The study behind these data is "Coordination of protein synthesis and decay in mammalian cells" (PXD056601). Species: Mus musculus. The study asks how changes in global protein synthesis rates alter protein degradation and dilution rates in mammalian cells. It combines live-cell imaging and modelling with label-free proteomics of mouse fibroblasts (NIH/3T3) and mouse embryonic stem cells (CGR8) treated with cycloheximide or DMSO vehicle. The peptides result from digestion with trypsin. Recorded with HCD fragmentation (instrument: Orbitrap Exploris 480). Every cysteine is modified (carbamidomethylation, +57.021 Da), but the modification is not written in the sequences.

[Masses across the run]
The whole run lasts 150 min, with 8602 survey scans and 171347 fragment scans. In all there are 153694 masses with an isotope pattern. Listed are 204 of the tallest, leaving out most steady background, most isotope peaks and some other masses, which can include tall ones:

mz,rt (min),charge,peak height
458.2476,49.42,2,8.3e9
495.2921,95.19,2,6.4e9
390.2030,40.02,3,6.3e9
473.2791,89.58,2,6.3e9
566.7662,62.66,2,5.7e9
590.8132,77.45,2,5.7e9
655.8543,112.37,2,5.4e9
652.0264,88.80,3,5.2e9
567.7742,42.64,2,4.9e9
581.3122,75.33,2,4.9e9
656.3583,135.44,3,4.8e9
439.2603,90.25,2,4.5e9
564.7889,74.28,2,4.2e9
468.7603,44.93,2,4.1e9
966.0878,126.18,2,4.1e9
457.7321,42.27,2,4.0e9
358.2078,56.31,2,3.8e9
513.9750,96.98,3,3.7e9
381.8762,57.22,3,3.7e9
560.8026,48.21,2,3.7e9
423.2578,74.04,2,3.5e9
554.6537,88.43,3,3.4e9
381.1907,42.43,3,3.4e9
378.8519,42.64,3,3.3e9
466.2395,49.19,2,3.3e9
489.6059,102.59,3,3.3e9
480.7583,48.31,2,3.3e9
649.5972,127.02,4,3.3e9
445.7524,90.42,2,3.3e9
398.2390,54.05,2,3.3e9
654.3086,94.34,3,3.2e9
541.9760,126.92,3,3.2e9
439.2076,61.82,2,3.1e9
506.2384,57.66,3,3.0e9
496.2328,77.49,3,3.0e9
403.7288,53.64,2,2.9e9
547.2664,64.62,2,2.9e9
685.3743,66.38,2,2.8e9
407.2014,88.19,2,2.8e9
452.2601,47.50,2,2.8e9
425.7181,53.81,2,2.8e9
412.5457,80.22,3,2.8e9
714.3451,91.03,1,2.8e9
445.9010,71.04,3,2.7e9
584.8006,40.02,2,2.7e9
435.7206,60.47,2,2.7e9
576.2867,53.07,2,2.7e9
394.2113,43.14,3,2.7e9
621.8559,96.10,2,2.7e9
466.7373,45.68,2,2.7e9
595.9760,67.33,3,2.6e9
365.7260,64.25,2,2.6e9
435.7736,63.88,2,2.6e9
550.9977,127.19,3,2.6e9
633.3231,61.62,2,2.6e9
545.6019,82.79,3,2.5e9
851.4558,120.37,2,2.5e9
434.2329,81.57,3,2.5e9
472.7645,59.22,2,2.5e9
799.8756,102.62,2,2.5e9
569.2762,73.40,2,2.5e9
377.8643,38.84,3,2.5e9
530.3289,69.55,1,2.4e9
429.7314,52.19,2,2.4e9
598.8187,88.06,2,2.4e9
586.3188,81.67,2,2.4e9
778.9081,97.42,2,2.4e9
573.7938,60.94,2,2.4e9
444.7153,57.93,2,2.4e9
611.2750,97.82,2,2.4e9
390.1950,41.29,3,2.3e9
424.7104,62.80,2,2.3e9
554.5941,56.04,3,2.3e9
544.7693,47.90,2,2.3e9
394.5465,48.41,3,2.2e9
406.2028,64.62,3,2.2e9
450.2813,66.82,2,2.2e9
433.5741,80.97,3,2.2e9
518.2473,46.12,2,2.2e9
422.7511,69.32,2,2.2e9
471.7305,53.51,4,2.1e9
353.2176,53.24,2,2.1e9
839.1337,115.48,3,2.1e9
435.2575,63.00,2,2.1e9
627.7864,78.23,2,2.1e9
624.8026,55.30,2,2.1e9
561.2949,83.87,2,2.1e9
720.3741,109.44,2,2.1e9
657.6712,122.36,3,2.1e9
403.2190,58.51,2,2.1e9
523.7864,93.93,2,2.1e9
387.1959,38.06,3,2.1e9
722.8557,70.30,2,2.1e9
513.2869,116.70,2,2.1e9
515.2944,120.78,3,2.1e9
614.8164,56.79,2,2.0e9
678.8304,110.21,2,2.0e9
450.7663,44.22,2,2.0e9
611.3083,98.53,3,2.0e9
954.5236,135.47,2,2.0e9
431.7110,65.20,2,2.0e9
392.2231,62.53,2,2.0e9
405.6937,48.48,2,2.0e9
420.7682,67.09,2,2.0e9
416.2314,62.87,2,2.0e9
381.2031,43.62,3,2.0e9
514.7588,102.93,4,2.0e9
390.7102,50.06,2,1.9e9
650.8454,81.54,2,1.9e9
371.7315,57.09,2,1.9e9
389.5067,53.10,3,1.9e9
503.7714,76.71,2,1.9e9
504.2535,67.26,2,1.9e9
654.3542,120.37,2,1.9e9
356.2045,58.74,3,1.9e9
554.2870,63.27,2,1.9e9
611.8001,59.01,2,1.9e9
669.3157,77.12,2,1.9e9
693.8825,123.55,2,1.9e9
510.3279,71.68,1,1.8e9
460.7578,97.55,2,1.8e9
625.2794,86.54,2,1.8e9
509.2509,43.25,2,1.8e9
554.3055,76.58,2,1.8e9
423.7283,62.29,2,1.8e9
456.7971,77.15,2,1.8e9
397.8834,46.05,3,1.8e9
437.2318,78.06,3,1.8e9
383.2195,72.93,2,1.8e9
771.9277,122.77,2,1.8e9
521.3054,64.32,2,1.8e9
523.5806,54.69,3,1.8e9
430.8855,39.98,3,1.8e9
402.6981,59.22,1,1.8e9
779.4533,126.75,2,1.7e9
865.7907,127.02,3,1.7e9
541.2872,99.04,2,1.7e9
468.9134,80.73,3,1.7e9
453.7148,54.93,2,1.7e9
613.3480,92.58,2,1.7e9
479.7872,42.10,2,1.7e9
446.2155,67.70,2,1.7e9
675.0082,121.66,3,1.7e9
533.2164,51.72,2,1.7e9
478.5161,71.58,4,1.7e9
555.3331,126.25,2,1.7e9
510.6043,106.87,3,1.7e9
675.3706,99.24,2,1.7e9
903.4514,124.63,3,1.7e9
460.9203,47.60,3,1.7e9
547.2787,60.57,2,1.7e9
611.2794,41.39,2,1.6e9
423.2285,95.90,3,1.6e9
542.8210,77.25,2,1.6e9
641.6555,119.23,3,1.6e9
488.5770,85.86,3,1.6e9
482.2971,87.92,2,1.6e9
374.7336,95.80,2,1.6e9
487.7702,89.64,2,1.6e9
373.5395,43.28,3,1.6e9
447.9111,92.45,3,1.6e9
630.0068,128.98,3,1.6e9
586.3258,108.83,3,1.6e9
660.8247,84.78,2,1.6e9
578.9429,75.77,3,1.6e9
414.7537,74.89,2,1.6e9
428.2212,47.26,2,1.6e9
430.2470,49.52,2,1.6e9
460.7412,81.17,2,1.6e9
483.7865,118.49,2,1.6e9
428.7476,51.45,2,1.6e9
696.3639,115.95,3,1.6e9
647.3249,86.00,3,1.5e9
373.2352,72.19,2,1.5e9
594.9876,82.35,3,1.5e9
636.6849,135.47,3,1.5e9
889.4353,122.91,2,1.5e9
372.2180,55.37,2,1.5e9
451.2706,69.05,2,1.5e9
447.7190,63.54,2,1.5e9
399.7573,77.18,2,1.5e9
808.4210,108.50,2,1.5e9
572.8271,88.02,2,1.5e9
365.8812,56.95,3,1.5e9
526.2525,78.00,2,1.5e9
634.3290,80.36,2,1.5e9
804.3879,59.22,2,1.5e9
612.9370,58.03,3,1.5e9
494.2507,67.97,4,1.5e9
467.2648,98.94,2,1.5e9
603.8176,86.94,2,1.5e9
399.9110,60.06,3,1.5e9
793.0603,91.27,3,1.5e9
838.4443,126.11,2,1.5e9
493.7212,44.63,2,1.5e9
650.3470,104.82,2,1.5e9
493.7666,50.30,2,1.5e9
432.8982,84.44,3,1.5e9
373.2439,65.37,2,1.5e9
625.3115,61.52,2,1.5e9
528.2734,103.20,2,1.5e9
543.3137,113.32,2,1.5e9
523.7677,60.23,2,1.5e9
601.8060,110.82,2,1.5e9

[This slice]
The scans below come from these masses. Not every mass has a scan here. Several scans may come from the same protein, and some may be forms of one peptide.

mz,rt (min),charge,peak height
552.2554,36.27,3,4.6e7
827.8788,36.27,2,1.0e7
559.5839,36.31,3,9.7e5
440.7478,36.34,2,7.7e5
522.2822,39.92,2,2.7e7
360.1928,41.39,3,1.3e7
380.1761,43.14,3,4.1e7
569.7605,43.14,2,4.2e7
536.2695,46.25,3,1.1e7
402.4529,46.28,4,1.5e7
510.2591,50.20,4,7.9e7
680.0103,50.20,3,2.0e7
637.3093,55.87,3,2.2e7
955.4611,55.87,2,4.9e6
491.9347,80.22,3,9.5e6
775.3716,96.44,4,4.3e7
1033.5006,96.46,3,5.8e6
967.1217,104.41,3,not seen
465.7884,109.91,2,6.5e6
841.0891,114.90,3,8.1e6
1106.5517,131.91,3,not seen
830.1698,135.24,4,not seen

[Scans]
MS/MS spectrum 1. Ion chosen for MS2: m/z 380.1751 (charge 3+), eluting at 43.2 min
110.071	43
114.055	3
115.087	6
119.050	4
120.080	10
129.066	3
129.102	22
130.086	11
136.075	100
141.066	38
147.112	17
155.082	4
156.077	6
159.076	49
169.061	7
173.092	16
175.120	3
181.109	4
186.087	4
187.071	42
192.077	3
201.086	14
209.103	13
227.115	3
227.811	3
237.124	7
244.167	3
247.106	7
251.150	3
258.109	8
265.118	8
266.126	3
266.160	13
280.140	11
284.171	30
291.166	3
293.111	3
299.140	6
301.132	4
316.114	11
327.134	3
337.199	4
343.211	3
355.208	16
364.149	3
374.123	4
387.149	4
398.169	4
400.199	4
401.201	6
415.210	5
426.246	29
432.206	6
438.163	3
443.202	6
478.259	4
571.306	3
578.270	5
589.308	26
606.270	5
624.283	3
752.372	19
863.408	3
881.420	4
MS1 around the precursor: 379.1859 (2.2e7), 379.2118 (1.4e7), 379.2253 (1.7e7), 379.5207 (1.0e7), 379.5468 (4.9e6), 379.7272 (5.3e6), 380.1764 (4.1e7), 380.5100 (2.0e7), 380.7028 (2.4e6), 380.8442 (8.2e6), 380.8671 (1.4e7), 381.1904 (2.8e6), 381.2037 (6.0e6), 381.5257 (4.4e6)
Annotation: 147.112 y1 +K; 284.171 y2 +H; 355.208 y3 +A; 426.246 y4 +A; 589.308 y5 +Y; 752.372 y6 +Y; 881.420 y7 +E; 187.071 b2 +AD; 258.109 b3 +A; 387.149 b4 +E; 129.102 y1-H2O; 130.086 y1-NH3; 266.160 y2-H2O; 337.199 y3-H2O; 863.408 y7-H2O; 432.206 y7-H2O²⁺; 169.061 b2-H2O; 159.076 a2; 173.092 int(AE-CO); 181.109 int(AH-CO); 201.086 int(AE); 209.103 int(AH); 265.118 int(EY-CO); 280.140 int(AAH); 293.111 int(EY); 299.140 int(YY-CO); 316.114 int(DAE); 327.134 int(YY); 364.149 int(AEY); 398.169 int(YYA); 443.202 int(YAAH); 110.071 H immonium; 136.075 Y immonium
Best match: ADAEYYAAHK (prob. 99%)
Protein: Erlin-1 (Erlin1, Q91X78)

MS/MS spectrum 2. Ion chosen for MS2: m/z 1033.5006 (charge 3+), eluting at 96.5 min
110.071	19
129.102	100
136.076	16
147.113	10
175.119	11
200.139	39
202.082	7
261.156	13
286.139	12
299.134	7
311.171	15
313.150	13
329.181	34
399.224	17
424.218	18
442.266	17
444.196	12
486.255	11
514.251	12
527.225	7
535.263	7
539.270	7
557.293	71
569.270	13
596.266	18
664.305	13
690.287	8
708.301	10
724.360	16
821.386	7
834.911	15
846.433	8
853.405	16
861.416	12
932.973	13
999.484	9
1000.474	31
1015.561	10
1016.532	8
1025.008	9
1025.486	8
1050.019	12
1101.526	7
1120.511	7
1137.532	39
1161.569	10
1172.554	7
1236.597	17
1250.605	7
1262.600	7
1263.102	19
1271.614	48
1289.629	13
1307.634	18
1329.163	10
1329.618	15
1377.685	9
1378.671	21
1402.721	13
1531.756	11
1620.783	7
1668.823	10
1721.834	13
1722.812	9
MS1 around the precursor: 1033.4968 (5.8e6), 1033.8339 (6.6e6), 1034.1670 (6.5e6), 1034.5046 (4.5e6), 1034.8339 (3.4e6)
Annotation: 147.113 y1 +K; 261.156 y2 +N; 424.218 y3 +Y; 596.266 y5 +GD; 724.360 y6 +K; 853.405 y7 +E; 1137.532 y9 +HF; 569.270 y9²⁺; 1236.597 y10 +V; 1307.634 y11 +A; 1378.671 y12 +A; 1620.783 y14 +NQ; 1721.834 y15 +T; 861.416 y15²⁺; 999.484 y17²⁺ +YI; 1172.554 y20²⁺ +NMT; 1271.614 y22²⁺ +PT; 200.139 b2 +AK; 329.181 b3 +E; 442.266 b4 +L; 557.293 b5 +D; 1000.474 b9; 1101.526 b10 +T; 1377.685 b12 +YI; 1050.019 b19²⁺; 129.102 y1-H2O; 1120.511 y9-NH3; 1289.629 y11-H2O; 1262.600 y22-H2O²⁺; 1263.102 y22-NH3²⁺; 311.171 b3-H2O; 1329.618 b24-NH3²⁺; 313.150 int(PTN); 486.255 int(KELD); 708.301 int(PTNMTY); 110.071 H immonium; 136.076 Y immonium
Best match: AKELDPTNMTYITNQAAVHFEKGDYNK (prob. 99%)
Protein: Stress-induced-phosphoprotein 1 (Stip1, Q60864)
Likely co-fragmented peptide: SNPVHEIQSLDEVTNLDR, 2+, precursor 1033.51. Ions: 175.119 y1; 202.082 b2; 299.134 b3; 535.263 b5; 664.305 b6; 846.433 y7; 1161.569 y10; 1402.721 y12; 1531.756 y13; 1668.823 y14

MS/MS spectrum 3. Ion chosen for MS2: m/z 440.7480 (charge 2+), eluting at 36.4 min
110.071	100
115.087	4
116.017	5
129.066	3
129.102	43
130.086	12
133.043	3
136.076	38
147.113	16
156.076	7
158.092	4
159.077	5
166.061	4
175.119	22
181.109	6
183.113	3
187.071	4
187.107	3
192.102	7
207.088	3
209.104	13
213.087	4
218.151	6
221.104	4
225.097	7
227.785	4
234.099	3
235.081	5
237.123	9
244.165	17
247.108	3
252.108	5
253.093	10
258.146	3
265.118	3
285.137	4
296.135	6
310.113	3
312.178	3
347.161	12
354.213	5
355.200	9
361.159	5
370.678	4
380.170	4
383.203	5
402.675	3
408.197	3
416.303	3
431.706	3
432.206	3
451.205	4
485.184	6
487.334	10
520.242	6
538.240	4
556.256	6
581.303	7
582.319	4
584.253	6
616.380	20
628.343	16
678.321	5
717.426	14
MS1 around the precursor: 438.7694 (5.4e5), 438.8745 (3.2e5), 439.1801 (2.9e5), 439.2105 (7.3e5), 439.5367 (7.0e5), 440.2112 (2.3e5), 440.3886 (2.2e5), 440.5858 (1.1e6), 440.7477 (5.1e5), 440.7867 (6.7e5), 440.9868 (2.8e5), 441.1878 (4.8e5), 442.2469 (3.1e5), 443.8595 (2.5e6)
Annotation: 175.119 y1 +R; 416.303 y3 +IK; 487.334 y4 +A; 616.380 y5 +E; 717.426 y6 +T; 265.118 b2 +YT; 158.092 y1-NH3; 247.108 b2-H2O; 237.123 a2; 136.076 Y immonium
Best match: YTEAIKR (prob. 65%) / YTNLTLR (prob. 35%)
Different peptides fit this precursor.
Protein: Stress-induced-phosphoprotein 1 (Stip1, Q60864), if the peptide is right

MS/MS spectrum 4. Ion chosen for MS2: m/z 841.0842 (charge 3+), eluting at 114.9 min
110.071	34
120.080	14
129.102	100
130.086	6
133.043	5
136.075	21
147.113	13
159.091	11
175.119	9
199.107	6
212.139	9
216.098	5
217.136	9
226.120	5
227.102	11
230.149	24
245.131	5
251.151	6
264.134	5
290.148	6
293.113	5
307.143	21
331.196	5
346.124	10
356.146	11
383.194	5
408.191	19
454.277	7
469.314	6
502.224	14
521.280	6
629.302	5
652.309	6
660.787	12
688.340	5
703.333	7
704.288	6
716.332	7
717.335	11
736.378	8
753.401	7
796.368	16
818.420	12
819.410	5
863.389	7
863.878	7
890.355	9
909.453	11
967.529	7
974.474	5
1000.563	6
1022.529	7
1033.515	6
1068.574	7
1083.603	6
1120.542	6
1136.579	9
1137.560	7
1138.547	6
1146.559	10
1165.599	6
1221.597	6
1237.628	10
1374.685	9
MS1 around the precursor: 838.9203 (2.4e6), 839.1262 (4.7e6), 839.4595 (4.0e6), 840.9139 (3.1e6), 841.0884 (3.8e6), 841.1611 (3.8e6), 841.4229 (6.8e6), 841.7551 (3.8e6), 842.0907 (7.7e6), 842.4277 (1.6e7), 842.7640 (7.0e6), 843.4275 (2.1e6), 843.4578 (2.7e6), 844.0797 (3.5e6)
Annotation: 147.113 y1 +K; 307.143 y2 +C; 408.191 y3 +T; 521.280 y4 +L; 652.309 y5 +M; 796.368 y7 +GS; 909.453 y8 +L; 1022.529 y9 +L; 1136.579 y10 +N; 1237.628 y11 +T; 1374.685 y12 +H; 1146.559 y20²⁺; 230.149 b2 +TK; 331.196 b3 +T; 129.102 y1-H2O; 130.086 y1-NH3; 212.139 b2-H2O; 346.124 int(TED); 110.071 H immonium; 133.043 C(cam) immonium
Best match: TKTEDMISQLHTNLLGSMLTCK (prob. 99%)
Protein: 3-oxoacyl-[acyl-carrier-protein] reductase (Cbr4, Q91VT4)

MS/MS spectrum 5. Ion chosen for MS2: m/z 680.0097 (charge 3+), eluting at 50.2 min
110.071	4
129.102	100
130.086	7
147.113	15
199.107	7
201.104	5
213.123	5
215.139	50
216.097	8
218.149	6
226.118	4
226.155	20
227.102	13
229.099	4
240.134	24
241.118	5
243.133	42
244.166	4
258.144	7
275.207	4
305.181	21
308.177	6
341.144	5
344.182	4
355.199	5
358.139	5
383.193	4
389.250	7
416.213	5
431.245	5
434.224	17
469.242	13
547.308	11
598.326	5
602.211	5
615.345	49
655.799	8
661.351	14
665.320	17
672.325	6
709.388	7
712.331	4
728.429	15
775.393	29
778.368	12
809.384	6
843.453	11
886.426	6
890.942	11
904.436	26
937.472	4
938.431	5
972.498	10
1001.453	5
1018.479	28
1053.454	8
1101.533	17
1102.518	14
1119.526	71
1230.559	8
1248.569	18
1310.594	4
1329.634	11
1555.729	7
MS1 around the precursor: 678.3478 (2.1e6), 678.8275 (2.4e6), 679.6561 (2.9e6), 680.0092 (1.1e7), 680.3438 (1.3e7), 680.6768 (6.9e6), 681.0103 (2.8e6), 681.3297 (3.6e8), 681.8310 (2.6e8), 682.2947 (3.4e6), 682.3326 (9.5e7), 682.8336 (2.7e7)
Annotation: 147.113 y1 +K; 275.207 y2 +K; 389.250 y3 +N; 615.345 y5 +PE; 308.177 y5²⁺; 728.429 y6 +L; 843.453 y7 +D; 972.498 y8 +E; 1101.533 y9 +E; 1329.634 y11 +PM; 665.320 y11²⁺; 1555.729 y13 +PE; 778.368 y13²⁺; 890.942 y15²⁺ +PK; 258.144 b2 +KE; 355.199 b3 +P; 709.388 b6 +KPE; 937.472 b8 +PM; 469.242 b8²⁺; 1310.594 b11 +EED; 655.799 b11²⁺; 129.102 y1-H2O; 130.086 y1-NH3; 240.134 b2-H2O; 241.118 b2-NH3; 341.144 int(PEN); 602.211 int(PMEED)
Best match: KEPKPEPMEEDLPENKK (prob. 99%)
Protein: Stress-induced-phosphoprotein 1 (Stip1, Q60864)

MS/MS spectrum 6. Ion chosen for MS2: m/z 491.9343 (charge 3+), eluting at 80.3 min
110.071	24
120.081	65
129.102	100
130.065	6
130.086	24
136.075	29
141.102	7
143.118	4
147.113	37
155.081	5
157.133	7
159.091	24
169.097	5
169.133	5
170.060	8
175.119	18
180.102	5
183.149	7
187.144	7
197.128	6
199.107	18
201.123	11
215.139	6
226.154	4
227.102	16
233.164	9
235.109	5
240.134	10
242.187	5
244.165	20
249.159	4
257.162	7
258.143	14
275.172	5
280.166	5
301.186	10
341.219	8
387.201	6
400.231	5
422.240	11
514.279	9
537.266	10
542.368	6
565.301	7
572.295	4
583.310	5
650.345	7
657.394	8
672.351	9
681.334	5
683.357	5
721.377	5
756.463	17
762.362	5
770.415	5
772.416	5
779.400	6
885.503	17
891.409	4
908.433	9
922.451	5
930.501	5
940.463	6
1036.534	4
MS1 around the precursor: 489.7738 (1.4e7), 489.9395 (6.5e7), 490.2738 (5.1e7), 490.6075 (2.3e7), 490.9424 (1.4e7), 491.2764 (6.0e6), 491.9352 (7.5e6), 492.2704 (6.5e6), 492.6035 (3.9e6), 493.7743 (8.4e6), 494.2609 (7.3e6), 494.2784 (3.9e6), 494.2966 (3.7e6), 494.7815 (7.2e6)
Annotation: 175.119 y1 +R; 400.231 y3 +PQ; 930.501 y8; 514.279 y9²⁺ +P; 650.345 b11²⁺; 233.164 a2; 120.081 F immonium; 159.091 W immonium
Best match: FLWPAETTKPQR (prob. 60%) / APEVLSEDILLM[Oxidation]K (prob. 5%)
Different peptides fit this precursor.
Protein: Mitochondrial mRNA pseudouridine synthase Rpusd3 (Rpusd3, Q14AI6), if the peptide is right

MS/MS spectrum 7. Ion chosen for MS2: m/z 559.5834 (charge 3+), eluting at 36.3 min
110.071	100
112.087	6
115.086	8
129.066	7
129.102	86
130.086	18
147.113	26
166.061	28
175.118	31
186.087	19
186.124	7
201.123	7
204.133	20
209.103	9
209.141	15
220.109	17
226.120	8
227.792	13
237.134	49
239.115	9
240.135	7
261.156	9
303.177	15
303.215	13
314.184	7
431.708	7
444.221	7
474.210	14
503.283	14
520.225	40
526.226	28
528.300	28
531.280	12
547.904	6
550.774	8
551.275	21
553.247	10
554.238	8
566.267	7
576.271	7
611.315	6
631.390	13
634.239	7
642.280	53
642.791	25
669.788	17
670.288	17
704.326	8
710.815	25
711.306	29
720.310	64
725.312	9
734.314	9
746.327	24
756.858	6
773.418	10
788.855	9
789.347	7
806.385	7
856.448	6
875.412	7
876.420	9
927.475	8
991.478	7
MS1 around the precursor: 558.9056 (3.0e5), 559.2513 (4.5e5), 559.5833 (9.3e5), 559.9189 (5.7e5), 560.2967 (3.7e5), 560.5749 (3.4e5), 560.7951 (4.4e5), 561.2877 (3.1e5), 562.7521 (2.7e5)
Annotation: 175.118 y1 +R; 303.177 y2 +Q; 576.271 y5 +SGE; 704.326 y6 +Q; 642.280 y13²⁺; 710.815 y14²⁺ +H; 474.210 y14³⁺; 746.327 y15²⁺ +A; 186.087 b2 +GQ; 239.115 b3-H2O; 520.225 b6-H2O; 110.071 H immonium; 112.087 R-NH3 immonium
Best match: GQAHGSGGLGEQSGEQR, carrying a sodium ion in place of a proton (+21.982 Da) at an undetermined site (prob. 40%)
Protein: N-terminal amino-acid N(alpha)-acetyltransferase NatA (Naa10, Q8R2U5), if the peptide is right

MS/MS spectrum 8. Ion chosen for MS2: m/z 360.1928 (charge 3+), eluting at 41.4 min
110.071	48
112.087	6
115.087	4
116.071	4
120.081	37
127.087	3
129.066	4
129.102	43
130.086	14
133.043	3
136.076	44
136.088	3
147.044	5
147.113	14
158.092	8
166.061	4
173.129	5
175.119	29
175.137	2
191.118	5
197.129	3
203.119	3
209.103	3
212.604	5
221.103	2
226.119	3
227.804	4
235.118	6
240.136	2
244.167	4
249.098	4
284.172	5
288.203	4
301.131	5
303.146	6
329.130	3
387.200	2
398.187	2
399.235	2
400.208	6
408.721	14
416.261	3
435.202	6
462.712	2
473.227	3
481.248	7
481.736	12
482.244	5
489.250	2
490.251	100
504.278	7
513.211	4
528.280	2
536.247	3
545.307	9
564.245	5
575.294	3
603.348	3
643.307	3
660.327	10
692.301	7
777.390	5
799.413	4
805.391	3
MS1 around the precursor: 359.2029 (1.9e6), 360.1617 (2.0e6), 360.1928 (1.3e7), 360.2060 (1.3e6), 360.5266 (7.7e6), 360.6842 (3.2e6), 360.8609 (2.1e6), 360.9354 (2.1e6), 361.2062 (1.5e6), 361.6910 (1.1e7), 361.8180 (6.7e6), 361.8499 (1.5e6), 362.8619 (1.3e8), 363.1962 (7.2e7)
Annotation: 175.119 y1 +R; 288.203 y2 +L; 416.261 y3 +Q; 545.307 y4 +E; 660.327 y5 +D; 408.721 y6²⁺ +R; 490.251 y7²⁺ +Y; 158.092 y1-NH3; 399.235 y3-NH3; 528.280 y4-NH3; 643.307 y5-NH3; 799.413 y6-NH3; 400.208 y6-NH3²⁺; 481.248 y7-H2O²⁺; 481.736 y7-NH3²⁺; 564.245 int(YRDE); 112.087 R-NH3 immonium; 136.076 Y immonium
Best match: VYRDEQLR (prob. 99%)
Protein: DnaJ homolog subfamily B member 14 (Dnajb14, Q149L6)

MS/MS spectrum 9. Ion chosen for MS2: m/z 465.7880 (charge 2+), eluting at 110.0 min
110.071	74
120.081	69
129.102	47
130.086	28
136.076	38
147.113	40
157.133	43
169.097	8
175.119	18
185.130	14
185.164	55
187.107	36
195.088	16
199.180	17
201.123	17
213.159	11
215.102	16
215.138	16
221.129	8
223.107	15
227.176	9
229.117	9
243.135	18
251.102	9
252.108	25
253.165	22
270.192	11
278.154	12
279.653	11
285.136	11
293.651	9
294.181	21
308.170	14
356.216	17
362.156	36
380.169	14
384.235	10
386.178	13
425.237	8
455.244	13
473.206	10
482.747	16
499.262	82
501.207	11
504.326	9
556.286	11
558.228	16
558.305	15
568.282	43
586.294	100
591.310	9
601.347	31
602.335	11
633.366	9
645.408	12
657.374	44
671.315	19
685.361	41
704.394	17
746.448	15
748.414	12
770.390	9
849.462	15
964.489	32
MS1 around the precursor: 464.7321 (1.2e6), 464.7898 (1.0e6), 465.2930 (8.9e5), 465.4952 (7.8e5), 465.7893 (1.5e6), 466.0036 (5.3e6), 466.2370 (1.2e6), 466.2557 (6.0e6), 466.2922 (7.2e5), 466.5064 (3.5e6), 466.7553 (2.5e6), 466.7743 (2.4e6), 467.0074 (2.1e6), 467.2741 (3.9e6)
Annotation: 147.113 y1 +K; 278.154 y2 +M; 504.326 y4 +II; 633.366 y5 +E; 746.448 y6 +L; 185.130 b2 +AL; 129.102 y1-H2O; 130.086 y1-NH3; 157.133 a2
Best match: ALLEIIMK (prob. 90%)
Protein: DnaJ homolog subfamily B member 14 (Dnajb14, Q149L6)
Likely co-fragmented peptide: LRNDSVIVDTFHGLFK, 4+, precursor 466.01. Ions: 270.192 b2; 294.181 y2; 384.235 b3; 499.262 b4; 586.294 b5; 601.347 y5; 685.361 b6; 748.414 y6; 849.462 y7; 964.489 y8

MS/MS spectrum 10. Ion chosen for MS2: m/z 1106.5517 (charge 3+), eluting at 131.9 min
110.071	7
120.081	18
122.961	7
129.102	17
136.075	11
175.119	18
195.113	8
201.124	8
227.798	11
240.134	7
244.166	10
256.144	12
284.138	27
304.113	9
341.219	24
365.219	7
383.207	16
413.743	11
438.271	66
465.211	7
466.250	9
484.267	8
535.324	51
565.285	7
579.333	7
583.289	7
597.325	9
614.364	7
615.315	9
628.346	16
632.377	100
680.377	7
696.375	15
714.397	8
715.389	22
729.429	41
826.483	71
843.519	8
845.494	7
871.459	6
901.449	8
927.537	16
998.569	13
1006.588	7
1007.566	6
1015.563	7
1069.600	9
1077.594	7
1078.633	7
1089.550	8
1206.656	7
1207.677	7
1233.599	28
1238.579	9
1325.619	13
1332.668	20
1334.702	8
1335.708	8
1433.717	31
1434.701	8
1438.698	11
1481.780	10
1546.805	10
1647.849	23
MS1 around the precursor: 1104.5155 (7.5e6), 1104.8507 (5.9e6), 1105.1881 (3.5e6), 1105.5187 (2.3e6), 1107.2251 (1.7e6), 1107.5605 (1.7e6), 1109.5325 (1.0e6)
Annotation: 244.166 y2 +PK; 341.219 y3 +P; 438.271 y4 +P; 535.324 y5 +P; 632.377 y6 +P; 729.429 y7 +P; 365.219 y7²⁺; 826.483 y8 +P; 413.743 y8²⁺; 927.537 y9 +T; 998.569 y10 +A; 1069.600 y11 +A; 129.102 y1-H2O; 1434.701 y28-NH3²⁺; 615.315 b6-H2O; 195.113 int(PP); 201.124 int(LS)
Best match: VMTTLSVLLGVDLGSMDEEEEAATPPPPPPPK (prob. 90%)
Protein: Stress-induced-phosphoprotein 1 (Stip1, Q60864)

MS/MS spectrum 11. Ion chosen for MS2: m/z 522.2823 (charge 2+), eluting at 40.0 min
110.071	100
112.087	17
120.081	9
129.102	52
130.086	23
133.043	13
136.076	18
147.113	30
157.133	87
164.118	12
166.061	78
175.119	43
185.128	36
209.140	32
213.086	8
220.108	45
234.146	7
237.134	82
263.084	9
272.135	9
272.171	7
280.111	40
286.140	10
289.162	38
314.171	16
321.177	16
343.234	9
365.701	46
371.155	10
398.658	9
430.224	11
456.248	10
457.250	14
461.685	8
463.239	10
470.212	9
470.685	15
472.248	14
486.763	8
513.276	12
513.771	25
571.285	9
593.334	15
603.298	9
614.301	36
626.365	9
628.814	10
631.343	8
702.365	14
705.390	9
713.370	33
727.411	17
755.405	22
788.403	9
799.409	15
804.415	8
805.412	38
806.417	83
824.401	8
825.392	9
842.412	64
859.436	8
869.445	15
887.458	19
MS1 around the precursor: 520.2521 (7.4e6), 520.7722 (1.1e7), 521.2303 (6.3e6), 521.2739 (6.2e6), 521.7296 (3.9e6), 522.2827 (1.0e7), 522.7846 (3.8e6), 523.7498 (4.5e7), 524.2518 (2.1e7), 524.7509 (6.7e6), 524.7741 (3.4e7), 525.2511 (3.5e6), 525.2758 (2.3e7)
Annotation: 175.119 y1 +R; 289.162 y2 +N; 365.701 y6²⁺; 859.436 y7 +E; 430.224 y7²⁺; 486.763 y8²⁺ +I; 185.128 b2 +AI; 314.171 b3 +E; 626.365 b6 +VGR; 755.405 b7 +E; 869.445 b8 +N; 272.135 y2-NH3; 614.301 y5-NH3; 713.370 y6-NH3; 842.412 y7-NH3; 157.133 a2; 727.411 a7; 513.276 precursor-H2O²⁺; 513.771 precursor-NH3²⁺; 286.140 int(EVG); 112.087 R-NH3 immonium
Best match: AIEVGRENR (prob. 99%)
Protein: Stress-induced-phosphoprotein 1 (Stip1, Q60864)

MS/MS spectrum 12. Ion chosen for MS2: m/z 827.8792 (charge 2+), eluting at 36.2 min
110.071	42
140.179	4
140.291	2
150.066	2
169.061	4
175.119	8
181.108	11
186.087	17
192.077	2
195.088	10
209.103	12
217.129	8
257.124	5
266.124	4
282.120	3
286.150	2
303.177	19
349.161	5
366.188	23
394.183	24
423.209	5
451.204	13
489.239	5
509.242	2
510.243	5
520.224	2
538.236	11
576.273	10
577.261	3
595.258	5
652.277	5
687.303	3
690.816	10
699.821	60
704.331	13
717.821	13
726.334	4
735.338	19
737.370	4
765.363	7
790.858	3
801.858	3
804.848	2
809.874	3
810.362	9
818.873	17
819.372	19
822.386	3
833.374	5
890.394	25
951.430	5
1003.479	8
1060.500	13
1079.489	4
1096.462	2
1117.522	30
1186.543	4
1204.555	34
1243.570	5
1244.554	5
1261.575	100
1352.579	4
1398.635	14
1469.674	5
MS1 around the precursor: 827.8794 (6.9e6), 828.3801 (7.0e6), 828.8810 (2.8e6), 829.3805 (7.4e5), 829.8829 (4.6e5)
Annotation: 175.119 y1 +R; 303.177 y2 +Q; 489.239 y4 +GE; 576.273 y5 +S; 704.331 y6 +Q; 833.374 y7 +E; 890.394 y8 +G; 1003.479 y9 +L; 1060.500 y10 +G; 1117.522 y11 +G; 1204.555 y12 +S; 1261.575 y13 +G; 1398.635 y14 +H; 699.821 y14²⁺; 1469.674 y15 +A; 735.338 y15²⁺; 186.087 b2 +GQ; 257.124 b3 +A; 394.183 b4 +H; 451.204 b5 +G; 538.236 b6 +S; 595.258 b7 +G; 652.277 b8 +G; 765.363 b9 +L; 822.386 b10 +G; 951.430 b11 +E; 1079.489 b12 +Q; 1352.579 b15 +SGE; 286.150 y2-NH3; 687.303 y6-NH3; 1186.543 y12-H2O; 1243.570 y13-H2O; 1244.554 y13-NH3; 690.816 y14-H2O²⁺; 726.334 y15-H2O²⁺; 790.858 y16-NH3²⁺; 169.061 b2-NH3; 520.224 b6-H2O; 366.188 a4; 423.209 a5; 510.243 a6; 737.370 a9; 818.873 precursor-H2O²⁺; 819.372 precursor-NH3²⁺; 181.108 int(AH-CO); 195.088 int(HG); 209.103 int(AH); 266.124 int(AHG); 282.120 int(HGS); 110.071 H immonium
Best match: GQAHGSGGLGEQSGEQR (prob. 99%)
Protein: N-terminal amino-acid N(alpha)-acetyltransferase NatA (Naa10, Q8R2U5)

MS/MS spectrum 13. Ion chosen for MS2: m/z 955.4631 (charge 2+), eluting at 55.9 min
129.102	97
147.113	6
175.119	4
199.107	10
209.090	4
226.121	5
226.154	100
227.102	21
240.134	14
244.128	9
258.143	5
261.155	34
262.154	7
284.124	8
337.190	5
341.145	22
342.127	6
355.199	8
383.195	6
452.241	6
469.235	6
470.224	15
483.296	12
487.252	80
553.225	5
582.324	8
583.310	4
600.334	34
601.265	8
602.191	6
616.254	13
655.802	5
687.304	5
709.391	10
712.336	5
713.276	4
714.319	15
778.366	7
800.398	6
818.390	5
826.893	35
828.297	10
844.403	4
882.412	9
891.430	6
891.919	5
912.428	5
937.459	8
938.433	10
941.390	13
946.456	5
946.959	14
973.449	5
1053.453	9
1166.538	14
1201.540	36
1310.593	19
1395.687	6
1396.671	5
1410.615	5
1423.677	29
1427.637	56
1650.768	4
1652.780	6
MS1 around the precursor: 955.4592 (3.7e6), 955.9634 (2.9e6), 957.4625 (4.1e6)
Relative to scan 5, this peptide measures about 128.10 Da lighter. Shared peaks include that scan's b2, b3, b6, b11, b11²⁺ and y1. Shifted by that mass: scan 5's y3 to 261.155 (y2 here), y5 to 487.252 (y4 here), y6 to 600.334 (y5 here), y8 to 844.403 (y7 here), y9 to 973.449 (y8 here).
Annotation: 147.113 y1 +K; 261.155 y2 +N; 487.252 y4 +PE; 600.334 y5 +L; 844.403 y7 +ED; 973.449 y8 +E; 1201.540 y10 +PM; 601.265 y10²⁺; 1427.637 y12 +PE; 714.319 y12²⁺; 778.366 y13²⁺ +K; 1652.780 y14 +P; 826.893 y14²⁺; 891.430 y15²⁺ +E; 258.143 b2 +KE; 355.199 b3 +P; 483.296 b4 +K; 709.391 b6 +PE; 1310.593 b11; 655.802 b11²⁺; 1423.677 b12 +L; 712.336 b12²⁺; 882.412 b15²⁺ +PEN; 129.102 y1-H2O; 244.128 y2-NH3; 469.235 y4-H2O; 470.224 y4-NH3; 582.324 y5-H2O; 583.310 y5-NH3; 1410.615 y12-NH3; 818.390 y14-NH3²⁺; 240.134 b2-H2O; 337.190 b3-H2O; 1395.687 a12; 946.456 precursor-H2O²⁺; 946.959 precursor-NH3²⁺; 199.107 int(EP-CO); 226.154 int(PK); 227.102 int(EP); 341.145 int(PEN); 713.276 int(PEPMEE)
Best match: KEPKPEPMEEDLPENK (prob. 99%)
Protein: Stress-induced-phosphoprotein 1 (Stip1, Q60864)

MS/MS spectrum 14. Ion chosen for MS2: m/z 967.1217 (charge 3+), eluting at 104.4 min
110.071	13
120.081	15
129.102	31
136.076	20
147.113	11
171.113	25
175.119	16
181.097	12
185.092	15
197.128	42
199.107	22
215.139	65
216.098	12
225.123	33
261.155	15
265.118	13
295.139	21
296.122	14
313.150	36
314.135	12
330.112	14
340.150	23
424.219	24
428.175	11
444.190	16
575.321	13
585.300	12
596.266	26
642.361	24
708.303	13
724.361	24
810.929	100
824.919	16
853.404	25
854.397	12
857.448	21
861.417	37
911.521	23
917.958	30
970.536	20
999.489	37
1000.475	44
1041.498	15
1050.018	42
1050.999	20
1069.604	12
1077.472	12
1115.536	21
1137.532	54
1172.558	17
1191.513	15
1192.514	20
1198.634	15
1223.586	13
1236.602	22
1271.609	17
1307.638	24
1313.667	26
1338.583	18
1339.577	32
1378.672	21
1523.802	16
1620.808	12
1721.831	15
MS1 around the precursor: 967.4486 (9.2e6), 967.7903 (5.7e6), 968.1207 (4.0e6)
Against scan 2, this peptide measures about 199.14 Da lighter. Recurring here: that scan's y10, y11, y12, y15, y15²⁺, y17²⁺, y20²⁺ and y22²⁺.
Annotation: 147.113 y1 +K; 261.155 y2 +N; 424.219 y3 +Y; 596.266 y5 +GD; 724.361 y6 +K; 853.404 y7 +E; 1000.475 y8 +F; 1137.532 y9 +H; 1236.602 y10 +V; 1307.638 y11 +A; 1378.672 y12 +A; 1721.831 y15 +TNQ; 861.417 y15²⁺; 917.958 y16²⁺ +I; 999.489 y17²⁺ +Y; 1050.018 y18²⁺ +T; 1115.536 y19²⁺ +M; 1172.558 y20²⁺ +N; 1271.609 y22²⁺ +PT; 129.102 y1-H2O; 1041.498 y18-NH3²⁺; 225.123 b2-H2O; 340.150 b3-H2O; 215.139 a2; 171.113 int(AV); 181.097 int(PT-H2O); 199.107 int(PT); 216.098 int(TN); 265.118 int(TY); 295.139 int(PTN-H2O); 313.150 int(PTN); 428.175 int(DPTN); 444.190 int(PTNM); 708.303 int(PTNMTY); 110.071 H immonium; 120.081 F immonium; 136.076 Y immonium
Best match: ELDPTNMTYITNQAAVHFEKGDYNK (prob. 99%)
Protein: Stress-induced-phosphoprotein 1 (Stip1, Q60864)
Likely co-fragmented peptide: EPSPPIDEVINTPGVVDR, 2+, precursor 967.50. Ions: 175.119 y1; 314.135 b3; 642.361 y6; 857.448 y8; 970.536 y9; 1069.604 y10; 1313.667 y12; 1523.802 y14

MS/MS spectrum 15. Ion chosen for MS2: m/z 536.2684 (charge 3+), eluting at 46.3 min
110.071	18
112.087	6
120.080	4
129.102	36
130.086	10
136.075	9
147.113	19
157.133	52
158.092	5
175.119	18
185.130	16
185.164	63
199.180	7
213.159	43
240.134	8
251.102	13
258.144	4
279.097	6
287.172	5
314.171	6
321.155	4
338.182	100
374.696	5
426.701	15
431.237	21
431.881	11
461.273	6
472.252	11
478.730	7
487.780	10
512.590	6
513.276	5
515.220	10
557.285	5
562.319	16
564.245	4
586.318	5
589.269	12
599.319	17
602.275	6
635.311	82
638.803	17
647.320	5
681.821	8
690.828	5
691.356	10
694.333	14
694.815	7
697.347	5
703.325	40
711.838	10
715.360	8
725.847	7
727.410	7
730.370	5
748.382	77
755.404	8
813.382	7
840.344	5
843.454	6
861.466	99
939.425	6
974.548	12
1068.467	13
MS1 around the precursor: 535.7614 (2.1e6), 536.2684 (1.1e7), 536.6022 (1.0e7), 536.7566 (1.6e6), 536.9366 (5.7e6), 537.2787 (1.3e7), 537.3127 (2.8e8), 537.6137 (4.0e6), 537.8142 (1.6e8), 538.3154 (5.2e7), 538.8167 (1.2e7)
Against scan 11, this peptide measures about 563.23 Da heavier. The peaks in common include that scan's b2, b3, b7 and y1. Shifted by that mass, divided by the ion's charge: scan 11's y6²⁺ to 647.320 (y10²⁺ here), y7²⁺ to 711.838 (y11²⁺ here).
Annotation: 175.119 y1 +R; 338.182 y2 +Y; 426.701 y6²⁺; 647.320 y10²⁺; 431.881 y10³⁺; 711.838 y11²⁺ +E; 512.590 y12³⁺ +I; 185.130 b2 +AI; 314.171 b3 +E; 755.404 b7; 513.276 b9²⁺ +NR; 635.311 b11²⁺ +ED; 158.092 y1-NH3; 321.155 y2-NH3; 564.245 y4-H2O; 589.269 y9-NH3²⁺; 638.803 y10-NH3²⁺; 703.325 y11-NH3²⁺; 157.133 a2; 727.410 a7; 515.220 int(NRED); 112.087 R-NH3 immonium; 136.075 Y immonium
Best match: AIEVGRENREDYR (prob. 99%)
Protein: Stress-induced-phosphoprotein 1 (Stip1, Q60864)

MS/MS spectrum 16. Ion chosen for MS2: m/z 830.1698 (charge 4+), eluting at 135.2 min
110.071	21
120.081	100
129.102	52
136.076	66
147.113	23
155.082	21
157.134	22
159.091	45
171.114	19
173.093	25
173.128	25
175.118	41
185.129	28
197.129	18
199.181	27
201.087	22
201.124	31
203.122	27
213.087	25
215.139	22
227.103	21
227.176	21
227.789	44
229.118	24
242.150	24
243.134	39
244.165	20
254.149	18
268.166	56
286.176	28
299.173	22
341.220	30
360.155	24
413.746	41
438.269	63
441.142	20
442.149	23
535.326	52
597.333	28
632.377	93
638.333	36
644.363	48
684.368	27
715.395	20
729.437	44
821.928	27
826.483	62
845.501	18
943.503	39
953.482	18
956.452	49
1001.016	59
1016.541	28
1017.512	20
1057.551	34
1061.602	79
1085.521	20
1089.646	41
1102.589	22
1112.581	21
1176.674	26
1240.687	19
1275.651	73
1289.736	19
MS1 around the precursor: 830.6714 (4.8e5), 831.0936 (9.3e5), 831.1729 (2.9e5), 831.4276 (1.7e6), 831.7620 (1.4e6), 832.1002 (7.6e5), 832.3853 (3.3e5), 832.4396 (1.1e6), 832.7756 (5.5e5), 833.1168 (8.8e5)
The same neutral mass as scan 10, in a different charge state, but 3 min later. Shared peaks include that scan's y2, y3, y4, y5, y6, y7, y8 and y8²⁺.
Annotation: 147.113 y1 +K; 244.165 y2 +P; 341.220 y3 +P; 171.114 y3²⁺; 438.269 y4 +P; 535.326 y5 +P; 268.166 y5²⁺; 632.377 y6 +P; 729.437 y7 +P; 826.483 y8 +P; 413.746 y8²⁺; 129.102 y1-H2O; 203.122 a2
Best match: VMTTLSVLLGVDLGSMDEEEEAATPPPPPPPK (prob. 90%)
Protein: Stress-induced-phosphoprotein 1 (Stip1, Q60864)

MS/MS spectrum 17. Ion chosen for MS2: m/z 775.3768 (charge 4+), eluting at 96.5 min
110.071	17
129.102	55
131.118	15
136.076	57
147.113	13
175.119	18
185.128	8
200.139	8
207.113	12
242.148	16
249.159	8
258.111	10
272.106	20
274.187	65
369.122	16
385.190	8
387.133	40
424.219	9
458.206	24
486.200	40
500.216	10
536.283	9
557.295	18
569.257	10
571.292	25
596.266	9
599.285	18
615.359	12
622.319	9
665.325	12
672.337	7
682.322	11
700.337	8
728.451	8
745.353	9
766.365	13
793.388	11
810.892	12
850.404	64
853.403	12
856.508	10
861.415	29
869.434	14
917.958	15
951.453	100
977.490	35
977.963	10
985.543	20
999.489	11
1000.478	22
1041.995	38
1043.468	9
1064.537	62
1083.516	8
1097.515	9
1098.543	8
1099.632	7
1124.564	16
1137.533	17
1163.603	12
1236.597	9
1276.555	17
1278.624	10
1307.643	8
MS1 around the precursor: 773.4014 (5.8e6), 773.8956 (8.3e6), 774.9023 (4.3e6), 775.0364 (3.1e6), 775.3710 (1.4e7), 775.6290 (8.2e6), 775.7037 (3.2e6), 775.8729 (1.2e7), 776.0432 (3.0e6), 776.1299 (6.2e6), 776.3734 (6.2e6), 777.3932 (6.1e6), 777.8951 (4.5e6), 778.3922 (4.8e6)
Same neutral mass as scan 2, at another charge and at about the same time. Shared peaks include that scan's y3, y5, y7, y9, y10, y11, y15²⁺ and y17²⁺.
Annotation: 147.113 y1 +K; 424.219 y3 +YN; 596.266 y5 +GD; 853.403 y7 +EK; 1137.533 y9 +HF; 1236.597 y10 +V; 1307.643 y11 +A; 810.892 y14²⁺ +NQA; 861.415 y15²⁺ +T; 917.958 y16²⁺ +I; 999.489 y17²⁺ +Y; 200.139 b2 +AK; 557.295 b5 +ELD; 869.434 b8 +PTN; 1000.478 b9 +M; 129.102 y1-H2O; 745.353 y13-NH3²⁺; 1083.516 b10-H2O; 242.148 int(AAV); 110.071 H immonium; 136.076 Y immonium
Best match: AKELDPTNMTYITNQAAVHFEKGDYNK (prob. 99%)
Protein: Stress-induced-phosphoprotein 1 (Stip1, Q60864)

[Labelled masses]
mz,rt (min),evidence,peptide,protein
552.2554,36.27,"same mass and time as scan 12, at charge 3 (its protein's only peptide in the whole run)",GQAHGSGGLGEQSGEQR,Naa10 (rests on one peptide)
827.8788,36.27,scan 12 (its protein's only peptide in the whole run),GQAHGSGGLGEQSGEQR,Naa10 (rests on one peptide)
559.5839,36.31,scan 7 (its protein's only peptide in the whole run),GQAHGSGGLGEQSGEQR with a sodium ion in place of a proton (+21.982 Da); the site is not settled (only a guess),"Naa10, if the peptide is right (rests on one peptide)"
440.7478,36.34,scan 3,YTEAIKR (uncertain),"Stip1, if the peptide is right"
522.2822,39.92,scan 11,AIEVGRENR,Stip1
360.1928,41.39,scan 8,VYRDEQLR,Dnajb14
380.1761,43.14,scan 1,ADAEYYAAHK,Erlin1
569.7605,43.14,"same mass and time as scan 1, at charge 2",ADAEYYAAHK,Erlin1
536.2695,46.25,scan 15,AIEVGRENREDYR,Stip1
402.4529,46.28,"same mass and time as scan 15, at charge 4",AIEVGRENREDYR,Stip1
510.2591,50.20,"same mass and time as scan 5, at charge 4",KEPKPEPMEEDLPENKK,Stip1
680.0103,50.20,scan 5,KEPKPEPMEEDLPENKK,Stip1
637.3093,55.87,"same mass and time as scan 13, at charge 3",KEPKPEPMEEDLPENK,Stip1
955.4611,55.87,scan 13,KEPKPEPMEEDLPENK,Stip1
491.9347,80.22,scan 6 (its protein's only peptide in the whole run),FLWPAETTKPQR (uncertain),"Rpusd3, if the peptide is right (rests on one peptide)"
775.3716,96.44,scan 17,AKELDPTNMTYITNQAAVHFEKGDYNK,Stip1
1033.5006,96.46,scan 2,AKELDPTNMTYITNQAAVHFEKGDYNK,Stip1
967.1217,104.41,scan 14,ELDPTNMTYITNQAAVHFEKGDYNK,Stip1
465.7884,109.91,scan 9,ALLEIIMK,Dnajb14
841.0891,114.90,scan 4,TKTEDMISQLHTNLLGSMLTCK,Cbr4
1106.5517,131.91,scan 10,VMTTLSVLLGVDLGSMDEEEEAATPPPPPPPK,Stip1
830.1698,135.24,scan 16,VMTTLSVLLGVDLGSMDEEEEAATPPPPPPPK,Stip1

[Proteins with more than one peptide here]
- Scans 2, 5, 10, 11, 13, 14, 15, 16 and 17: 7 peptides of Stress-induced-phosphoprotein 1 (Stip1, Q60864). These scans cover residues 175-223, 251-277 and 285-297 of its 543 residues. Scan 3 may belong here too.
- Scans 8 and 9: 2 peptides of DnaJ homolog subfamily B member 14 (Dnajb14, Q149L6). These scans cover residues 45-52 and 348-355 of its 379 residues.